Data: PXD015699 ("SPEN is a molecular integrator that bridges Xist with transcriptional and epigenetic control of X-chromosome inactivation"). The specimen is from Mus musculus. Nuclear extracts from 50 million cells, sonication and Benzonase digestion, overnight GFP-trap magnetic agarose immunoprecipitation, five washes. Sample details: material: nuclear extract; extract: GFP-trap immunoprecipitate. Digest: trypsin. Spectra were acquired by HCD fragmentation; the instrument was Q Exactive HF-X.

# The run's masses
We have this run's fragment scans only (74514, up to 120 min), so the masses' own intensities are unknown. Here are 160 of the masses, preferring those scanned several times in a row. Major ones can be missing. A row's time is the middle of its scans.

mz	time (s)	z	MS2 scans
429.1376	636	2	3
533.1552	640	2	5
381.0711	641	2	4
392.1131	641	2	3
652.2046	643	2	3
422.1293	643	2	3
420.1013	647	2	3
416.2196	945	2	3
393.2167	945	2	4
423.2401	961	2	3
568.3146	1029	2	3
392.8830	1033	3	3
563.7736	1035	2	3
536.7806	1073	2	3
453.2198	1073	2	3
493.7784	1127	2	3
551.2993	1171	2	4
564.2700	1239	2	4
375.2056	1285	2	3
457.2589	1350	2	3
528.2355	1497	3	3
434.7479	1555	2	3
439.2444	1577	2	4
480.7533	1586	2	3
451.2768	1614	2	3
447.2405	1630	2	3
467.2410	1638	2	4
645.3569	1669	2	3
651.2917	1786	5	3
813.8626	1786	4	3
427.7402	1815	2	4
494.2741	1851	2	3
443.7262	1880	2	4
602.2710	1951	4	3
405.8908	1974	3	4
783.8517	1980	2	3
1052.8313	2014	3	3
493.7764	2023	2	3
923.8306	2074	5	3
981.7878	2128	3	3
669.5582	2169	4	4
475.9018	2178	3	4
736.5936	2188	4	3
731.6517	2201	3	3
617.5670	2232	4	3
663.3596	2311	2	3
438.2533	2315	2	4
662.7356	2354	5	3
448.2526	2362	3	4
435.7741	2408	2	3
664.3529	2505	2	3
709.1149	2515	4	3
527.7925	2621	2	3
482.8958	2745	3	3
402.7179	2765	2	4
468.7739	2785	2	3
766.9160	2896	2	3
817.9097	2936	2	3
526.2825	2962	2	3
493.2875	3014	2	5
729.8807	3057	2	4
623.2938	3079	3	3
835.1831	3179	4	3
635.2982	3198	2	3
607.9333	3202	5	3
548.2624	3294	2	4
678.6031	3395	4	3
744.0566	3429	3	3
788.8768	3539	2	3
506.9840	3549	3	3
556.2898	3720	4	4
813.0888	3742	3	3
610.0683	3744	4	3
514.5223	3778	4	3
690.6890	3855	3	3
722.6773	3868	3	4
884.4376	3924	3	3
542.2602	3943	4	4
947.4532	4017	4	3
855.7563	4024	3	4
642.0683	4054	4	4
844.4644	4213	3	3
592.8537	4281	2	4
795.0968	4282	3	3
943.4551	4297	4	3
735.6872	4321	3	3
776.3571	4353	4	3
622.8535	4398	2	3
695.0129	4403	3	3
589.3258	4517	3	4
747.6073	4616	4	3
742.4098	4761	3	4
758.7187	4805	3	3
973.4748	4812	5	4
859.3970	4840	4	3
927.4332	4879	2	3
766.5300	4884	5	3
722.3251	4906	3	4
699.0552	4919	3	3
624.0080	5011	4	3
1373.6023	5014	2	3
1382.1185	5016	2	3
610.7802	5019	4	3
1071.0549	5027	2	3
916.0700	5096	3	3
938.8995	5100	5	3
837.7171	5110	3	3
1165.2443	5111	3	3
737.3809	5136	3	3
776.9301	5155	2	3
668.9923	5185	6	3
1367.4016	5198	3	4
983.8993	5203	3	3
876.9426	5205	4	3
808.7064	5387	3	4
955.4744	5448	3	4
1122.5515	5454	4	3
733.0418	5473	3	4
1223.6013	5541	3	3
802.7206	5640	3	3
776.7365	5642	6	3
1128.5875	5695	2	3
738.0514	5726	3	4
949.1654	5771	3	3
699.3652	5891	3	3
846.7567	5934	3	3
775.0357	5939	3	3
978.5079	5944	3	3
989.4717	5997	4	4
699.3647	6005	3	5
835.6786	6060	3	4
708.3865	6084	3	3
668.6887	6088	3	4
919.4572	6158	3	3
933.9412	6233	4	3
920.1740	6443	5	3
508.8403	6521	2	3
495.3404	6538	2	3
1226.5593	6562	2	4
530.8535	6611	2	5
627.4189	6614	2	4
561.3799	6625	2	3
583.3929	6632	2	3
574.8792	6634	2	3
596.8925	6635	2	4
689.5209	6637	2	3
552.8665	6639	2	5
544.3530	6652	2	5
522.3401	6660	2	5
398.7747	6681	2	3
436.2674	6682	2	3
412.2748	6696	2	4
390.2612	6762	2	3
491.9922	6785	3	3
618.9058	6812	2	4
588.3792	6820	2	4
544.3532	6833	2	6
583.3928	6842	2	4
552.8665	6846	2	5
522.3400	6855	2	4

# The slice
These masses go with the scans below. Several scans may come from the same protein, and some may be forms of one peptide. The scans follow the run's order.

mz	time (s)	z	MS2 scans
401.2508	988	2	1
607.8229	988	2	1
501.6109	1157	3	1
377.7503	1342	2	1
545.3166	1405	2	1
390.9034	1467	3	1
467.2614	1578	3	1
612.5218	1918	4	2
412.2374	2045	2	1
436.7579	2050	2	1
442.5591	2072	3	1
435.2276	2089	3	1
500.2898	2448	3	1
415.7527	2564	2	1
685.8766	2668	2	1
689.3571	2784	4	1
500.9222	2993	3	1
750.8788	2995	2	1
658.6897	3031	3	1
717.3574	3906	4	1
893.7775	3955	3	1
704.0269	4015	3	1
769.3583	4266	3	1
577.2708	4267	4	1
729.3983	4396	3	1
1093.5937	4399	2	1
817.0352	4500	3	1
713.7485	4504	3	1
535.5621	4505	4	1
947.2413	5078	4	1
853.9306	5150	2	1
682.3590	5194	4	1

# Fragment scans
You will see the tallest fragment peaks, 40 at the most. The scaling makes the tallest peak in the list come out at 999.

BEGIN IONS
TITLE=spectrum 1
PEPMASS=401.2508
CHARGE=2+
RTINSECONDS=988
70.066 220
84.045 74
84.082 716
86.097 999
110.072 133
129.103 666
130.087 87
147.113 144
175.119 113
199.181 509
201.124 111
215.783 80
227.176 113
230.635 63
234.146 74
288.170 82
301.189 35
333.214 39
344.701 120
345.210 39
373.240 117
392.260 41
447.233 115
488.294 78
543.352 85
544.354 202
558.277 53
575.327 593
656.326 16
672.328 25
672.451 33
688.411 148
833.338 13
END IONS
Peptide: ILSGQRK (moderate)
Fragment matches: 84.045 imm(Q-NH3), 84.082 imm(K-NH3), 86.097 imm(L/I), 129.103 y1-H2O, 130.087 y1-NH3, 147.113 y1, 199.181 a2, 201.124 internal-LS, 227.176 b2, 288.170 y5 2+, 488.294 y4, 575.327 y5, 688.411 y6

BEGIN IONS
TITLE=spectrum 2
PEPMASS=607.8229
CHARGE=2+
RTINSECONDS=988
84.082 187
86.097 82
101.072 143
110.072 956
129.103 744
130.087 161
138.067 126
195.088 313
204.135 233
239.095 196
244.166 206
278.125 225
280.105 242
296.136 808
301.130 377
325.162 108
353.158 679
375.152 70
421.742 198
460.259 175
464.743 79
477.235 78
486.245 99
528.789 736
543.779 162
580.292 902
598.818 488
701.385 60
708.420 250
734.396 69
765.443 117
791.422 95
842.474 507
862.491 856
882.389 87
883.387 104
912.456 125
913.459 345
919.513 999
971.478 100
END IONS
Peptide: TGHGPGPGPGRPK (very high)
Fragment matches: 84.082 imm(K-NH3), 110.072 imm(H), 129.103 y1-H2O, 130.087 y1-NH3, 195.088 internal-GH, 244.166 y2, 278.125 b3-H2O, 296.136 b3, 325.162 a4, 353.158 b4, 460.259 y10 2+, 477.235 b11-H2O 2+, 486.245 b11 2+, 528.789 y11 2+, 598.818 parent-H2O 2+, 708.420 y7, 765.443 y8, 862.491 y9, 919.513 y10, 971.478 b11

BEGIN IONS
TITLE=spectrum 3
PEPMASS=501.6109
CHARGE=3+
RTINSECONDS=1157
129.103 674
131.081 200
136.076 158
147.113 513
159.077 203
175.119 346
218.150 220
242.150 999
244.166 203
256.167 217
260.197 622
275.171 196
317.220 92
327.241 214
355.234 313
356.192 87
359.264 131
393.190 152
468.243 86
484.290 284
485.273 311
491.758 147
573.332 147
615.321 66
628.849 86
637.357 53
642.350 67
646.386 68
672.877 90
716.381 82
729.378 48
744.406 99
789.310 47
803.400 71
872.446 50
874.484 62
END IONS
Peptide: ASAQASLASKDKTPK (very high)
Fragment matches: 129.103 y1-H2O, 131.081 a2, 147.113 y1, 159.077 b2, 244.166 y2, 573.332 y11 2+, 628.849 y12-NH3 2+, 637.357 y12 2+, 672.877 y13 2+, 716.381 y14 2+, 874.484 y8

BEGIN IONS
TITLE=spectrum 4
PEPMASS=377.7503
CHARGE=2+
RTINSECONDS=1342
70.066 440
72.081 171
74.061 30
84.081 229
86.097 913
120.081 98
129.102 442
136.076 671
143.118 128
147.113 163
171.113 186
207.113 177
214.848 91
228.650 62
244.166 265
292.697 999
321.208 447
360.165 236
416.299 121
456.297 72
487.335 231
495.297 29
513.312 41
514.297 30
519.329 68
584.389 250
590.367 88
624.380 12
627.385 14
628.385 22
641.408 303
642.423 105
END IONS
Peptide: LGPAIRK (high)
Fragment matches: 70.066 imm(P), 84.081 imm(K-NH3), 86.097 imm(L/I), 129.102 y1-H2O, 143.118 a2, 147.113 y1, 171.113 b2, 292.697 y5 2+, 321.208 y6 2+, 416.299 y3, 487.335 y4, 584.389 y5, 624.380 y6-NH3, 641.408 y6

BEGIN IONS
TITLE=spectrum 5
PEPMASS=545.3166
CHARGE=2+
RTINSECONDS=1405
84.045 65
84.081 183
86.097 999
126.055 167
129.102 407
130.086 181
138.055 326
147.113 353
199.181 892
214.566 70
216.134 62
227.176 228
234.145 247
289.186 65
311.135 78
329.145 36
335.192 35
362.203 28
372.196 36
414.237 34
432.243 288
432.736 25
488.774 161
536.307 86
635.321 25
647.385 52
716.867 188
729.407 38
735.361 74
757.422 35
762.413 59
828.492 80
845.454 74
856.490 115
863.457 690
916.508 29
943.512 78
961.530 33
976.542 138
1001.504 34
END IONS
Peptide: IITDRTGVSK (very high)
Fragment matches: 84.081 imm(K-NH3), 86.097 imm(L/I), 129.102 y1-H2O, 130.086 y1-NH3, 147.113 y1, 199.181 a2, 216.134 y2-H2O, 227.176 b2, 234.145 y2, 488.774 y9 2+, 536.307 parent-H2O 2+, 647.385 y6, 757.422 b7, 762.413 y7, 828.492 a8, 845.454 y8-H2O, 856.490 b8, 863.457 y8, 943.512 b9, 976.542 y9

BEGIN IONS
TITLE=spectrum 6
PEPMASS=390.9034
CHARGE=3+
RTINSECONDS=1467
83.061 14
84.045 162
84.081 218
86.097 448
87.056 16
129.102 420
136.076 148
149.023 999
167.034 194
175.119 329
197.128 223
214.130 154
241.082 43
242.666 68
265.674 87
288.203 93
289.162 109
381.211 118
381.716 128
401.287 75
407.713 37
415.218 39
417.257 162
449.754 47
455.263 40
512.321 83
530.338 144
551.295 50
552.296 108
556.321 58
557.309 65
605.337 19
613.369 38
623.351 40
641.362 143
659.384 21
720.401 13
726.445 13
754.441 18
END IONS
Peptide: IREIELKNR (very high)
Fragment matches: 84.045 imm(E-H2O), 84.081 imm(K-NH3), 86.097 imm(L/I), 87.056 imm(N), 175.119 y1, 265.674 y4 2+, 289.162 y2, 417.257 y3, 512.321 b4, 530.338 y4, 613.369 a5, 623.351 b5-H2O, 641.362 b5, 659.384 y5, 754.441 b6

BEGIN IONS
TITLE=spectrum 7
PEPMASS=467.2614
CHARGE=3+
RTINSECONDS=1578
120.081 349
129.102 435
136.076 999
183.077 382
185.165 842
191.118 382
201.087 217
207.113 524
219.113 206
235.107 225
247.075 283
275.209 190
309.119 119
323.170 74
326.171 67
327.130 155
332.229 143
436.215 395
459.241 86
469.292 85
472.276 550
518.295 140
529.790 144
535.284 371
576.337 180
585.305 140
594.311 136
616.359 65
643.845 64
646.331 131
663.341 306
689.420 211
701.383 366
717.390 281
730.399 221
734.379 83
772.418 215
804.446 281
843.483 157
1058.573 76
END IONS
Peptide: IVESQINFHGKK (very high)
Fragment matches: 120.081 imm(F), 129.102 y1-H2O, 185.165 a2, 275.209 y2, 332.229 y3, 469.292 y4, 529.790 y9 2+, 585.305 y10-H2O 2+, 594.311 y10 2+, 616.359 y5, 643.845 y11 2+, 730.399 y6, 843.483 y7, 1058.573 y9

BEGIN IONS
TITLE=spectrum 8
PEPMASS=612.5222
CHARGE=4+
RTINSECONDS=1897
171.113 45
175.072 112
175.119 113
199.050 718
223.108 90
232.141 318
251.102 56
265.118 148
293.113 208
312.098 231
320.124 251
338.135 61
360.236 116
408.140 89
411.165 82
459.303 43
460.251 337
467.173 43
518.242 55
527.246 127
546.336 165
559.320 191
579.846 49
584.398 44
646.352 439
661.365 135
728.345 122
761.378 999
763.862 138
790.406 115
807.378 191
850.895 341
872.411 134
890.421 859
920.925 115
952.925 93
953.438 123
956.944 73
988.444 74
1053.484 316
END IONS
Peptide: unknown

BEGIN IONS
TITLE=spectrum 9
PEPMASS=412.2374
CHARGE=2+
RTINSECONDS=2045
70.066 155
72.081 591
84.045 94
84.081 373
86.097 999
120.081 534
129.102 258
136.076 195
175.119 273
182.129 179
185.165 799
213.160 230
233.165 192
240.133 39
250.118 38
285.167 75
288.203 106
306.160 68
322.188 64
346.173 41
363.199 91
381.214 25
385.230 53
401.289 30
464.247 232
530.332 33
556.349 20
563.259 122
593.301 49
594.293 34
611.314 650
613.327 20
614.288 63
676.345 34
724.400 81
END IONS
Peptide: VLFTSTR (very high)
Fragment matches: 72.081 imm(V), 86.097 imm(L/I), 120.081 imm(F), 175.119 y1, 185.165 a2, 213.160 b2, 306.160 y5 2+, 346.173 y3-NH3, 363.199 y3, 464.247 y4, 593.301 y5-H2O, 594.293 y5-NH3, 611.314 y5, 724.400 y6

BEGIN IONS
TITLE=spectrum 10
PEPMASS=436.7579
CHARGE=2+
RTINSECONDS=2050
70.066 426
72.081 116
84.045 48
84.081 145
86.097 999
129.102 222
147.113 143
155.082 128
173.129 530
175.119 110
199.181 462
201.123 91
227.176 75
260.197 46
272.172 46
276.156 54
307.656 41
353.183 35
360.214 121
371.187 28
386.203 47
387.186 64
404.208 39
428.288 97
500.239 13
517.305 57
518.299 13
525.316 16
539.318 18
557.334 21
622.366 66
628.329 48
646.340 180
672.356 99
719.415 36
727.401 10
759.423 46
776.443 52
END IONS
Peptide: LIEIQEK (very high)
Fragment matches: 84.045 imm(E-H2O), 84.081 imm(K-NH3), 86.097 imm(L/I), 129.102 y1-H2O, 147.113 y1, 199.181 a2, 227.176 b2, 276.156 y2, 386.203 y3-H2O, 387.186 y3-NH3, 500.239 internal-EIQE, 517.305 y4, 628.329 y5-H2O, 646.340 y5, 759.423 y6

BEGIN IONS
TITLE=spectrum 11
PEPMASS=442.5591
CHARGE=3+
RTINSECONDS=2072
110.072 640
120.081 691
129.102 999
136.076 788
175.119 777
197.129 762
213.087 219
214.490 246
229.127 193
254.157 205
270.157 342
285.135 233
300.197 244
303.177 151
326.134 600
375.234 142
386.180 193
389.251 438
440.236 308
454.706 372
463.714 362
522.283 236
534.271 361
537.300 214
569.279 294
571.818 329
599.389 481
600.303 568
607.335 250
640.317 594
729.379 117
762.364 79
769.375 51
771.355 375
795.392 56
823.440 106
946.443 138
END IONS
Peptide: QLEALMAEHQR (very high)
Fragment matches: 110.072 imm(H), 175.119 y1, 303.177 y2, 386.180 y6 2+, 440.236 y3, 537.300 b5-H2O, 569.279 y4, 640.317 y5, 771.355 y6

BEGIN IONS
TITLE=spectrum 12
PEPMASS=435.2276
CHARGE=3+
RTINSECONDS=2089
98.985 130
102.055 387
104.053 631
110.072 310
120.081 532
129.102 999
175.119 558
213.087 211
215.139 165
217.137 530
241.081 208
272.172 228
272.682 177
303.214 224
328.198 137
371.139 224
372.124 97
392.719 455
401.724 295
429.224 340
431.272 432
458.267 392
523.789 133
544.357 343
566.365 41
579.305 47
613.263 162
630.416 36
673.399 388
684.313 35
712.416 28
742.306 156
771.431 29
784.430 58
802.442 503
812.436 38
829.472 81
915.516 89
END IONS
Peptide: QEMIEELQKR (very high)
Fragment matches: 102.055 imm(E), 104.053 imm(M), 175.119 y1, 241.081 b2-NH3, 272.682 y4 2+, 303.214 y2, 328.198 y5-H2O 2+, 371.139 b3-H2O, 372.124 b3-NH3, 392.719 y6-H2O 2+, 401.724 y6 2+, 429.224 parent-H2O 3+, 431.272 y3, 458.267 y7 2+, 523.789 y8 2+, 544.357 y4, 579.305 y9-H2O 2+, 613.263 b5-H2O, 673.399 y5, 742.306 b6-H2O, 784.430 y6-H2O, 802.442 y6

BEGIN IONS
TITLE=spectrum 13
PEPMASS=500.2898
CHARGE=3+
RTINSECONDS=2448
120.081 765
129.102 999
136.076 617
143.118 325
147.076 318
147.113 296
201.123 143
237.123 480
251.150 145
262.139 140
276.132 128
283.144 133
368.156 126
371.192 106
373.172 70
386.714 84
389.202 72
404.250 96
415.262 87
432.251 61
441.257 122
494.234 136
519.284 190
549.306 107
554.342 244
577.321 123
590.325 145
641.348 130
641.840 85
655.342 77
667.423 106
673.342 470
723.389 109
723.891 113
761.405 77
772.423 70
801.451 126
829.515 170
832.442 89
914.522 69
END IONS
Peptide: NRVAILAELDKEK (very high)
Fragment matches: 129.102 y1-H2O, 147.113 y1, 404.250 y3, 441.257 b4, 554.342 b5, 667.423 b6, 761.405 y6, 832.442 y7

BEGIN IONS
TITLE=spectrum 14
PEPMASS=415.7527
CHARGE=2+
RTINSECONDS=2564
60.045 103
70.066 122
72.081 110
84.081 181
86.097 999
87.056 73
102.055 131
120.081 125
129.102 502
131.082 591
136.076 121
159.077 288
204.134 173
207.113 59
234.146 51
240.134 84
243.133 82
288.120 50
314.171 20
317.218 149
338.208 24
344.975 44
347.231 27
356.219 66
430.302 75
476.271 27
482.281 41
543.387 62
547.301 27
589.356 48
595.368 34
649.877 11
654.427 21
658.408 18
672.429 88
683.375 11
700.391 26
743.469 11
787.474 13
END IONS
Peptide: SAELLLGK (very high)
Fragment matches: 60.045 a1, 84.081 imm(K-NH3), 86.097 imm(L/I), 102.055 imm(E), 129.102 y1-H2O, 131.082 a2, 159.077 b2, 204.134 y2, 243.133 internal-EL, 288.120 b3, 314.171 internal-AEL, 317.218 y3, 338.208 internal-ELL-H2O, 356.219 internal-ELL, 430.302 y4, 543.387 y5, 672.429 y6, 743.469 y7

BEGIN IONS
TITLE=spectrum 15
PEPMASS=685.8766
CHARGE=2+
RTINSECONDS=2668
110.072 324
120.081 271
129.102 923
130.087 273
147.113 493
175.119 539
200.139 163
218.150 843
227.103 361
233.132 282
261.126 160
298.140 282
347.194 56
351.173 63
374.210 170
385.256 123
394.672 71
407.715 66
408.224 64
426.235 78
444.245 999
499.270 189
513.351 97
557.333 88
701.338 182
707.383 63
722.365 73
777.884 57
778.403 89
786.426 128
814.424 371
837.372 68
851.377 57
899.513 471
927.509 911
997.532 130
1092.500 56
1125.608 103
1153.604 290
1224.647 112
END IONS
Peptide: REMVQGLLPEAK (very high)
Fragment matches: 129.102 y1-H2O, 130.087 y1-NH3, 147.113 y1, 200.139 y2-H2O, 218.150 y2, 227.103 internal-PE, 298.140 internal-PEA, 347.194 y3, 351.173 b6 2+, 407.715 b7 2+, 426.235 y4-H2O, 444.245 y4, 557.333 y5, 701.338 b6, 786.426 a7, 814.424 b7, 899.513 a8, 927.509 b8, 1125.608 a10, 1153.604 b10, 1224.647 b11

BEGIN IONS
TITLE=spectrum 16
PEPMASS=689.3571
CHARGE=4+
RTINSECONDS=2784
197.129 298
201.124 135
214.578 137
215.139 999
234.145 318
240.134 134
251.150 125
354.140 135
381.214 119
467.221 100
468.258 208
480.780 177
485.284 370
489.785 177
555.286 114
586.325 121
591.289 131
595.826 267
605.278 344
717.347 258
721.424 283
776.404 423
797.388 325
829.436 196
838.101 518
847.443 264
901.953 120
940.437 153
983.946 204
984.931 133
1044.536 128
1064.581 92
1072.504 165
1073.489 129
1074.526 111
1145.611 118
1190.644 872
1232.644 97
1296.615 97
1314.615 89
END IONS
Peptide: EISQSRNPSVSEHLPDEKVQLFSK (high)
Fragment matches: 201.124 internal-IS, 215.139 a2, 234.145 y2, 251.150 internal-HL, 354.140 internal-SEH, 381.214 y3, 480.780 y8-H2O 2+, 489.785 y8 2+, 595.826 y10 2+, 717.347 b13-H2O 2+, 721.424 y6, 797.388 b7-H2O, 838.101 y22 3+, 1190.644 y10, 1296.615 b12-H2O

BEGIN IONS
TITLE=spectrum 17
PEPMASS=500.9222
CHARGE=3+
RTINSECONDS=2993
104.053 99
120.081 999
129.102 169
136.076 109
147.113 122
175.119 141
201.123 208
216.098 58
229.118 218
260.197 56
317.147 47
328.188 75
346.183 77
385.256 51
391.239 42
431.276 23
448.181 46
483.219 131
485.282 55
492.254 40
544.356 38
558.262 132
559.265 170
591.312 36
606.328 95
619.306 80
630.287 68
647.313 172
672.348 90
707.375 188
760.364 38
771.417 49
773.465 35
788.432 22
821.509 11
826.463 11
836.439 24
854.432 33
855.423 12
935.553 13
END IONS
Peptide: KGEANFFTSQMIK (very high)
Fragment matches: 104.053 imm(M), 120.081 imm(F), 129.102 y1-H2O, 147.113 y1, 216.098 internal-SQ, 260.197 y2, 317.147 internal-TSQ, 391.239 y3, 483.219 b5-NH3, 492.254 y8-H2O 2+, 606.328 y5, 630.287 b6-NH3, 647.313 b6, 707.375 y6, 836.439 y7-H2O

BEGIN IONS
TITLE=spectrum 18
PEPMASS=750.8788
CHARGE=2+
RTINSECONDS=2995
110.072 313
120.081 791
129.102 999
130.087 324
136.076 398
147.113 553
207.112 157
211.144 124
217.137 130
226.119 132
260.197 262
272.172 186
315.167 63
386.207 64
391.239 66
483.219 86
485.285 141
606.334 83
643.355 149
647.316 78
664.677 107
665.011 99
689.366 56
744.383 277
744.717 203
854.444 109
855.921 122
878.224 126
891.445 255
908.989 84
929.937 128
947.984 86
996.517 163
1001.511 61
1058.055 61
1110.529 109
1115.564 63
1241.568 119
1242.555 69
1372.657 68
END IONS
Same neutral mass as scan 17, in a different charge state and at about the same time. Recurring here: scan 17's b6, y1, y2, y3 and y5.
Peptide: KGEANFFTSQMIK (very high)
Fragment matches: 120.081 imm(F), 129.102 y1-H2O, 130.087 y1-NH3, 147.113 y1, 260.197 y2, 315.167 b3, 386.207 b4, 391.239 y3, 483.219 b5-NH3, 606.334 y5, 647.316 b6, 689.366 y6-H2O, 854.444 y7, 1001.511 y8, 1110.529 b10, 1115.564 y9, 1241.568 b11, 1372.657 y12

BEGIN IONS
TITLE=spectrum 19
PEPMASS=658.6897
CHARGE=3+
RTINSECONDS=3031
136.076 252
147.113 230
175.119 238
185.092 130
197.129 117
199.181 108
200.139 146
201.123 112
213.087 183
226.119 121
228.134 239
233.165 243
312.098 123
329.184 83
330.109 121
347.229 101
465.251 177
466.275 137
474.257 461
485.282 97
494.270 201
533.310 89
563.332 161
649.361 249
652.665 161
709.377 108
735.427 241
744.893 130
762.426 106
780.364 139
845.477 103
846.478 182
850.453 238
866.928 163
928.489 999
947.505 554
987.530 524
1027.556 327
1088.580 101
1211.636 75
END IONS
Peptide: FLTRPSPEVPDTSTVTVK (high)
Fragment matches: 147.113 y1, 185.092 internal-PS, 197.129 internal-VP, 201.123 internal-TV, 213.087 internal-PD, 233.165 a2, 347.229 y3, 465.251 y9-H2O 2+, 474.257 y9 2+, 735.427 y7, 850.453 y8, 928.489 b8, 947.505 y9, 987.530 parent 2+, 1027.556 b9

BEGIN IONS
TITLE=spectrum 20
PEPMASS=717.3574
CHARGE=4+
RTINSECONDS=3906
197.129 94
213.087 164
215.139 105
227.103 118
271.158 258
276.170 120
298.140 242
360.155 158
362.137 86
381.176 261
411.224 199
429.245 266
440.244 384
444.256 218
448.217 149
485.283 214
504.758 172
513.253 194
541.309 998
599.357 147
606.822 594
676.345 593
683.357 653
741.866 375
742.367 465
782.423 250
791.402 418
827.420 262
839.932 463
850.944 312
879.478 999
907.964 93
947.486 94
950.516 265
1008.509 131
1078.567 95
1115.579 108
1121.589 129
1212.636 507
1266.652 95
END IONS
Peptide: unidentified

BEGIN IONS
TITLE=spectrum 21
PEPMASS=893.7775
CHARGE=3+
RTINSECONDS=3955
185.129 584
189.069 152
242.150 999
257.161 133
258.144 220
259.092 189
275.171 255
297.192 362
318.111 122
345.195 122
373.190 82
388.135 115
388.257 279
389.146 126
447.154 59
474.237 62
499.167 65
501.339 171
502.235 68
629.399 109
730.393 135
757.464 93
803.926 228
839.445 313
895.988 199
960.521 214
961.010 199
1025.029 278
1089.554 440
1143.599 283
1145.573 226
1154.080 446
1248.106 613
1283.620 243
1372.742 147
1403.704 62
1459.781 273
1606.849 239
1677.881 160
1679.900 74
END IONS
Peptide: LAGMEEEELAFSTKEEQQQLLQK (very high)
Fragment matches: 185.129 b2, 189.069 internal-GM, 242.150 b3, 257.161 y2-H2O, 258.144 y2-NH3, 259.092 internal-EE, 275.171 y2, 318.111 internal-GME, 345.195 a4, 373.190 b4, 388.135 internal-EEE, 388.257 y3, 389.146 internal-AGME, 447.154 internal-GMEE, 474.237 a5, 501.339 y4, 502.235 b5, 629.399 y5, 730.393 y12 2+, 757.464 y6, 803.926 y13 2+, 839.445 y14 2+, 895.988 y15 2+, 1025.029 y17 2+, 1089.554 y18 2+, 1143.599 y9, 1154.080 y19 2+, 1248.106 y21 2+, 1283.620 y22 2+, 1372.742 y11, 1459.781 y12, 1606.849 y13, 1677.881 y14

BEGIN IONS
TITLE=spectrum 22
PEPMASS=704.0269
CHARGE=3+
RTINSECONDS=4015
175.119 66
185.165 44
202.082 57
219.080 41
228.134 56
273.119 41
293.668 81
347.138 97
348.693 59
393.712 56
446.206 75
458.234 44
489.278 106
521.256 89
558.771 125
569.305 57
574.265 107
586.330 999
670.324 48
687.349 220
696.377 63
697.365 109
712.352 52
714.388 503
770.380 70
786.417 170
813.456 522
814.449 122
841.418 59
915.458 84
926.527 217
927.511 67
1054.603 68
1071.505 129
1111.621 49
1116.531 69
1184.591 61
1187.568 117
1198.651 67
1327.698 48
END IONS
Peptide: LRNAEGEATELITETFTSK (high)
Fragment matches: 712.352 y6, 770.380 b7, 841.418 b8, 1071.505 b10, 1184.591 b11

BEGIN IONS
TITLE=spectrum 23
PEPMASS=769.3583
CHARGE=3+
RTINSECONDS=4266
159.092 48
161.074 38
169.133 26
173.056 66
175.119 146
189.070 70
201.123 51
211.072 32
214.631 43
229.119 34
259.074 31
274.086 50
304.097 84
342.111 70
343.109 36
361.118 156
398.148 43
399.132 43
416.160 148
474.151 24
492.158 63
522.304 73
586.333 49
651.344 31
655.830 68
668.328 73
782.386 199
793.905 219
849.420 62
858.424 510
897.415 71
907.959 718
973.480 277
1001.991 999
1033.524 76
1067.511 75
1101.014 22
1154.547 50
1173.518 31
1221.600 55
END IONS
Peptide: DGMGMVEYLRKEDMEYALR (very high)
Fragment matches: 161.074 internal-GM-CO, 173.056 b2, 175.119 y1, 189.070 internal-GM, 201.123 internal-VE-CO, 229.119 internal-VE, 304.097 b3, 343.109 b4-H2O, 361.118 b4, 474.151 b5-H2O, 492.158 b5, 522.304 y4, 651.344 y5, 655.830 y10 2+, 668.328 y16 3+, 782.386 y6, 793.905 y12 2+, 849.420 y13-H2O 2+, 858.424 y13 2+, 897.415 y7, 907.959 y14 2+, 973.480 y15 2+, 1001.991 y16 2+, 1067.511 y17 2+, 1154.547 y9

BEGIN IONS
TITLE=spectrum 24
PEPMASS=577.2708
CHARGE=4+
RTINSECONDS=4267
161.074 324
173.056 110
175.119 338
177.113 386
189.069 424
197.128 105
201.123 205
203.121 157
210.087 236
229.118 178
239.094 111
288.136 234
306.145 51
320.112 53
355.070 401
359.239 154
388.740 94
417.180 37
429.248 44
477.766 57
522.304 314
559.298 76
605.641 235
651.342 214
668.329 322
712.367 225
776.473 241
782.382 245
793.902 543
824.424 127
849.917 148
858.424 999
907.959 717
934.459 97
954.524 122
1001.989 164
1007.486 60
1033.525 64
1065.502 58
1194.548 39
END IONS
The same neutral mass as scan 23, at another charge and at about the same time. Recurring here: that scan's y4, y5, y6, y12 2+, y13 2+, y14 2+, y16 2+ and y16 3+.
Peptide: DGMGMVEYLRKEDMEYALR (very high)
Fragment matches: 161.074 internal-GM-CO, 173.056 b2, 175.119 y1, 189.069 internal-GM, 201.123 internal-VE-CO, 229.118 internal-VE, 288.136 internal-GMV, 320.112 internal-MGM, 359.239 y3, 417.180 internal-GMVE, 522.304 y4, 605.641 y14 3+, 651.342 y5, 668.329 y16 3+, 712.367 y11 2+, 782.382 y6, 793.902 y12 2+, 849.917 y13-NH3 2+, 858.424 y13 2+, 907.959 y14 2+, 1001.989 y16 2+

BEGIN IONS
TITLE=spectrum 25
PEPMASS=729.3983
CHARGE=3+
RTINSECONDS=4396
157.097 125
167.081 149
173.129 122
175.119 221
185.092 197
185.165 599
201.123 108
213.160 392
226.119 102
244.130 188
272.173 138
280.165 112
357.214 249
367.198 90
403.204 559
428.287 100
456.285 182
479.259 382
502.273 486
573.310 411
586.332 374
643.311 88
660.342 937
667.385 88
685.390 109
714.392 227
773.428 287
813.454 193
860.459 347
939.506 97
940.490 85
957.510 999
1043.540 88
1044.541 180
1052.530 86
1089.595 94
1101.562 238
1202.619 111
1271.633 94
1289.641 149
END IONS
Peptide: LVSGVLGSALSTGSPSLSAVGNGR (very high)
Fragment matches: 157.097 internal-GV, 167.081 internal-SP-H2O, 173.129 internal-LS-CO, 175.119 y1, 185.092 internal-SP, 185.165 a2, 201.123 internal-LS, 213.160 b2, 226.119 internal-VSG-H2O, 244.130 internal-VSG, 357.214 b4, 403.204 y4, 428.287 a5, 456.285 b5, 479.259 y10 2+, 502.273 y5, 573.310 y6, 643.311 y7-NH3, 660.342 y7, 773.428 y8, 860.459 y9, 939.506 y10-H2O, 940.490 y10-NH3, 957.510 y10, 1044.541 y11, 1101.562 y12, 1202.619 y13, 1271.633 y14-H2O, 1289.641 y14

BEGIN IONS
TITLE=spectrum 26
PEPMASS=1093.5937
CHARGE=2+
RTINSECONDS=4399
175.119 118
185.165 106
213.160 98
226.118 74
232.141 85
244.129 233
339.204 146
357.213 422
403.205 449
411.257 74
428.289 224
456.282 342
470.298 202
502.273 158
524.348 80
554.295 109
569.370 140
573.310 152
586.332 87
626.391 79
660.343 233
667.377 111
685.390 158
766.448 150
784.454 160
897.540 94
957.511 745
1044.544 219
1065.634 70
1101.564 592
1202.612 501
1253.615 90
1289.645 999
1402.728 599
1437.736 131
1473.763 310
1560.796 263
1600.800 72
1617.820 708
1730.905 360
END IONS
Same neutral mass as scan 25, at another charge and at about the same time. Recurring here: that scan's y5, y6, y7, y10, y11, y12, y13 and y14.
Peptide: LVSGVLGSALSTGSPSLSAVGNGR (very high)
Fragment matches: 175.119 y1, 185.165 a2, 213.160 b2, 226.118 internal-VSG-H2O, 232.141 y2, 244.129 internal-VSG, 339.204 b4-H2O, 357.213 b4, 403.205 y4, 428.289 a5, 456.282 b5, 502.273 y5, 569.370 b6, 573.310 y6, 626.391 b7, 660.343 y7, 766.448 b9-H2O, 784.454 b9, 897.540 b10, 957.511 y10, 1044.544 y11, 1101.564 y12, 1202.612 y13, 1289.645 y14, 1402.728 y15, 1473.763 y16, 1560.796 y17, 1600.800 y18-NH3, 1617.820 y18, 1730.905 y19

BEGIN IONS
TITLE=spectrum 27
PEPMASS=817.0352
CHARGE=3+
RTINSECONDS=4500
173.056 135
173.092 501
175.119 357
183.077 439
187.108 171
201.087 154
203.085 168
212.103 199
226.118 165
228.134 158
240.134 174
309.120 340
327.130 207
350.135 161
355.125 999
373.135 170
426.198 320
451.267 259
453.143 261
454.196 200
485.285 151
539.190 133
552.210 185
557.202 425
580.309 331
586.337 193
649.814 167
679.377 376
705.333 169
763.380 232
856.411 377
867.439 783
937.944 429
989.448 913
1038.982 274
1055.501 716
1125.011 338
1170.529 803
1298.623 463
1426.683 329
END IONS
Peptide: EAGDVCYADVQKDGMGMVEYLR (very high)
Fragment matches: 173.056 internal-GD, 173.092 a2, 175.119 y1, 183.077 b2-H2O, 201.087 b2, 203.085 internal-VC, 228.134 internal-VQ, 350.135 internal-YAD, 355.125 b4-H2O, 373.135 b4, 451.267 y3, 453.143 internal-CYAD, 454.196 b5-H2O, 557.202 b6-H2O, 580.309 y4, 649.814 y11 2+, 679.377 y5, 705.333 y12-NH3 2+, 763.380 y13 2+, 856.411 y15 2+, 867.439 y7, 937.944 y16 2+, 989.448 y17 2+, 1038.982 y18 2+, 1055.501 y9, 1125.011 y20 2+, 1170.529 y10, 1298.623 y11, 1426.683 y12

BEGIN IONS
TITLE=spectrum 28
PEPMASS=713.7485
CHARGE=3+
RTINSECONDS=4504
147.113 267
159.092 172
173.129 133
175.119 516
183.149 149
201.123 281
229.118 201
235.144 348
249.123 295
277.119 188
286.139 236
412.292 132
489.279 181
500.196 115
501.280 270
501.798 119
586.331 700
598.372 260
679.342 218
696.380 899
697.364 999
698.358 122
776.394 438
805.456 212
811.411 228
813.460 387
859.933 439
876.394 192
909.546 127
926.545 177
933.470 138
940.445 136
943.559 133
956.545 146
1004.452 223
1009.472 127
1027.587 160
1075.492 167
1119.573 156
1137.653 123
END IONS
Peptide: KGLIGPLTELDTKDVDALLK (low)
Fragment matches: 147.113 y1, 412.292 b4, 501.798 y9 2+, 909.546 b9, 1137.653 b11

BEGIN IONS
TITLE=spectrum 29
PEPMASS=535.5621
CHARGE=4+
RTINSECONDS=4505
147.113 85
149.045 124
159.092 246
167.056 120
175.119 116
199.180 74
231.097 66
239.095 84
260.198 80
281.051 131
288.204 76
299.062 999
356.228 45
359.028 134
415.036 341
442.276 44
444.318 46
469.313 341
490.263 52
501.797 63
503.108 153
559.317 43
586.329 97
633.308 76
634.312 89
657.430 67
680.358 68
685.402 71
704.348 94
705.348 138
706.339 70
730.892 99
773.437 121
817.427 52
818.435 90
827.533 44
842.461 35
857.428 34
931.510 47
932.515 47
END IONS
Peptide: KGLIGPLTELDTKDVDALLK (high)
Fragment matches: 147.113 y1, 260.198 y2, 444.318 y4, 469.313 b5, 501.797 y9 2+, 559.317 y10 2+, 680.358 y12 2+, 730.892 y13 2+, 773.437 y7, 931.510 b18-H2O 2+

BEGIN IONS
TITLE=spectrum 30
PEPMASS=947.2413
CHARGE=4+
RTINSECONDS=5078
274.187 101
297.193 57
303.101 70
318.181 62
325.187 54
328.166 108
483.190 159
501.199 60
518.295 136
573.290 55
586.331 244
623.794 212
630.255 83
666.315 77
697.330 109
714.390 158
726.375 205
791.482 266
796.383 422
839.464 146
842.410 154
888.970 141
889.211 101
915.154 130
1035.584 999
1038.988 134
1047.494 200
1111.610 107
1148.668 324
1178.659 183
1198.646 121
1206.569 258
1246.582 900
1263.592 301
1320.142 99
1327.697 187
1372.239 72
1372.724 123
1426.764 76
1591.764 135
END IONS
Peptide: AALQHAHAHSSGYFITQDSAFGNLILPVLPRLDPE (high)
Fragment matches: 518.295 y9 2+, 666.315 b13 2+, 726.375 y6, 796.383 b15 2+, 839.464 y7, 842.410 b24 3+, 1035.584 y9, 1038.988 b20-NH3 2+, 1047.494 b20 2+, 1148.668 y10, 1206.569 b23 2+, 1372.724 y25-H2O 2+, 1591.764 b15

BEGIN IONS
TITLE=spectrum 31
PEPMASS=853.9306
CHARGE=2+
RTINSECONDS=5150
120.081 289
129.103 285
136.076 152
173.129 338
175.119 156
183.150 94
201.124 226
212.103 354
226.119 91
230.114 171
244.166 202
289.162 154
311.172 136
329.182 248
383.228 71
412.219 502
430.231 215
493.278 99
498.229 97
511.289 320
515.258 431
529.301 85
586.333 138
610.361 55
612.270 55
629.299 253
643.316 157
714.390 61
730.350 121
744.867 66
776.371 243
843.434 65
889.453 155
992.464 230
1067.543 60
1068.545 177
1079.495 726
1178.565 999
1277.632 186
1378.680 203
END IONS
Peptide: SIQTVVSCLFNPENR (very high)
Fragment matches: 120.081 imm(F), 173.129 a2, 175.119 y1, 201.124 b2, 212.103 internal-NP, 230.114 internal-QT, 289.162 y2, 311.172 b3-H2O, 329.182 b3, 412.219 b4-H2O, 430.231 b4, 498.229 y4-NH3, 511.289 b5-H2O, 515.258 y4, 529.301 b5, 610.361 b6-H2O, 612.270 y5-NH3, 629.299 y5, 744.867 y13-H2O 2+, 776.371 y6, 889.453 y7, 992.464 y8, 1079.495 y9, 1178.565 y10, 1277.632 y11, 1378.680 y12

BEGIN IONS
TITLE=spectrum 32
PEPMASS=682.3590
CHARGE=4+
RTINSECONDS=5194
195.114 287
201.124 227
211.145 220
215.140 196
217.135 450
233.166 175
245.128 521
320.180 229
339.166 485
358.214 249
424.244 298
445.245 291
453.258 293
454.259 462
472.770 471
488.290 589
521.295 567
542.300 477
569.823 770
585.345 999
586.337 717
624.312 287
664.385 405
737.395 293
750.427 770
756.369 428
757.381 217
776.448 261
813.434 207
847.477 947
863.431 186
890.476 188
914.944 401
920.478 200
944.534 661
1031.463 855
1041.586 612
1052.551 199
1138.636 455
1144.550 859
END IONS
Peptide: KGPDPGGFMSGLPFLSPPPPPLDLHR (high)
Fragment matches: 195.114 internal-PP, 201.124 internal-LS, 211.145 internal-LP, 217.135 internal-PF-CO, 245.128 internal-PF, 358.214 internal-LPF, 424.244 y7 2+, 445.245 internal-PFLS, 472.770 y8 2+, 521.295 y9 2+, 542.300 internal-PFLSP, 569.823 y10 2+, 750.427 y6, 756.369 b8, 847.477 y7, 944.534 y8, 1031.463 b11, 1041.586 y9, 1138.636 y10, 1144.550 b12

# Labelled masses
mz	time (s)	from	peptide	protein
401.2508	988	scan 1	ILSGQRK (uncertain)	Ints11, if the peptide is right
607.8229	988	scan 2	TGHGPGPGPGRPK	Tada3
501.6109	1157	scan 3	ASAQASLASKDKTPK	Pcm1
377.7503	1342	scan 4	LGPAIRK	Dazl (or a close relative)
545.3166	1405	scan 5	IITDRTGVSK	Dazl
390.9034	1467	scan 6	IREIELKNR	Srsf9
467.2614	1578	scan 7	IVESQINFHGKK	Dazl
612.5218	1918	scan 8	unassigned	-
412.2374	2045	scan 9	VLFTSTR	Setd1a
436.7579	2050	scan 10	LIEIQEK	Pcm1 (or a close relative)
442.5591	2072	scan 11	QLEALMAEHQR	Pcm1
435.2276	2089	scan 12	QEMIEELQKR	Ercc3
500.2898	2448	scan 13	NRVAILAELDKEK	Inip
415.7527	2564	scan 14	SAELLLGK	Kdm3b
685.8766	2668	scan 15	REMVQGLLPEAK	Ints11
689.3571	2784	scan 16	EISQSRNPSVSEHLPDEKVQLFSK	Pcm1
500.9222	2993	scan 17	KGEANFFTSQMIK	Ints11
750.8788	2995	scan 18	KGEANFFTSQMIK	Ints11
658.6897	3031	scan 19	FLTRPSPEVPDTSTVTVK	Zfhx2
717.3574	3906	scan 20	unassigned	-
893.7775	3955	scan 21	LAGMEEEELAFSTKEEQQQLLQK	Ercc3
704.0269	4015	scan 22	LRNAEGEATELITETFTSK	Ercc3
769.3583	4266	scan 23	DGMGMVEYLRKEDMEYALR	Srsf9
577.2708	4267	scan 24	DGMGMVEYLRKEDMEYALR	Srsf9
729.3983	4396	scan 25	LVSGVLGSALSTGSPSLSAVGNGR	Kdm3b
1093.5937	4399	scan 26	LVSGVLGSALSTGSPSLSAVGNGR	Kdm3b
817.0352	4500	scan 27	EAGDVCYADVQKDGMGMVEYLR	Srsf9
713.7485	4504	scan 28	KGLIGPLTELDTKDVDALLK (uncertain)	Tada3, if the peptide is right
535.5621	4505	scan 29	KGLIGPLTELDTKDVDALLK	Tada3
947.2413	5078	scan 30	AALQHAHAHSSGYFITQDSAFGNLILPVLPRLDPE	Inip
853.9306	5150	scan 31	SIQTVVSCLFNPENR	Dazl
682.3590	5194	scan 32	KGPDPGGFMSGLPFLSPPPPPLDLHR	Zfhx2

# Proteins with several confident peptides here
- Scans 2 and 29: 2 peptides of Transcriptional adapter 3 (Tada3, Q8R0L9). These scans cover residues 110-122 and 223-242 of its 432 residues. Scan 28 may belong here too.
- Scans 3, 10, 11 and 16: 4 peptides of Pericentriolar material 1 protein (Pcm1, Q9R0L6). These scans cover residues 376-399, 754-760, 840-850 and 1279-1293 of its 2025 residues. 1 of the peptides could also come from a close relative.
- Scans 4, 5, 7 and 31: 4 peptides of Deleted in azoospermia-like (Dazl, Q64368). These scans cover residues 71-80, 96-107, 110-116 and 251-265 of its 298 residues. 1 of the peptides could also come from a close relative.
- Scans 6, 23, 24 and 27: 3 peptides of Serine/arginine-rich splicing factor 9 (Srsf9, Q9D0B0). These scans cover residues 41-49 and 134-164 of its 222 residues.
- Scans 12, 21 and 22: 3 peptides of General transcription and DNA repair factor IIH helicase/translocase subunit XPB (Ercc3, P49135). These scans cover residues 199-217, 275-284 and 694-716 of its 783 residues.
- Scans 13 and 30: 2 peptides of SOSS complex subunit C (Inip, Q3TXT3). These scans cover residues 14-26 and 70-104 of its 104 residues.
- Scans 14, 25 and 26: 2 peptides of Lysine-specific demethylase 3B (Kdm3b, Q6ZPY7). These scans cover residues 702-725 and 853-860 of its 1762 residues.
- Scans 15, 17 and 18: 2 peptides of Integrator complex subunit 11 (Ints11, Q9CWS4). These scans cover residues 115-127 and 463-474 of its 600 residues. Scan 1 may belong here too.
- Scans 19 and 32: 2 peptides of Zinc finger homeobox protein 2 (Zfhx2, Q2MHN3). These scans cover residues 289-306 and 1303-1328 of its 2562 residues.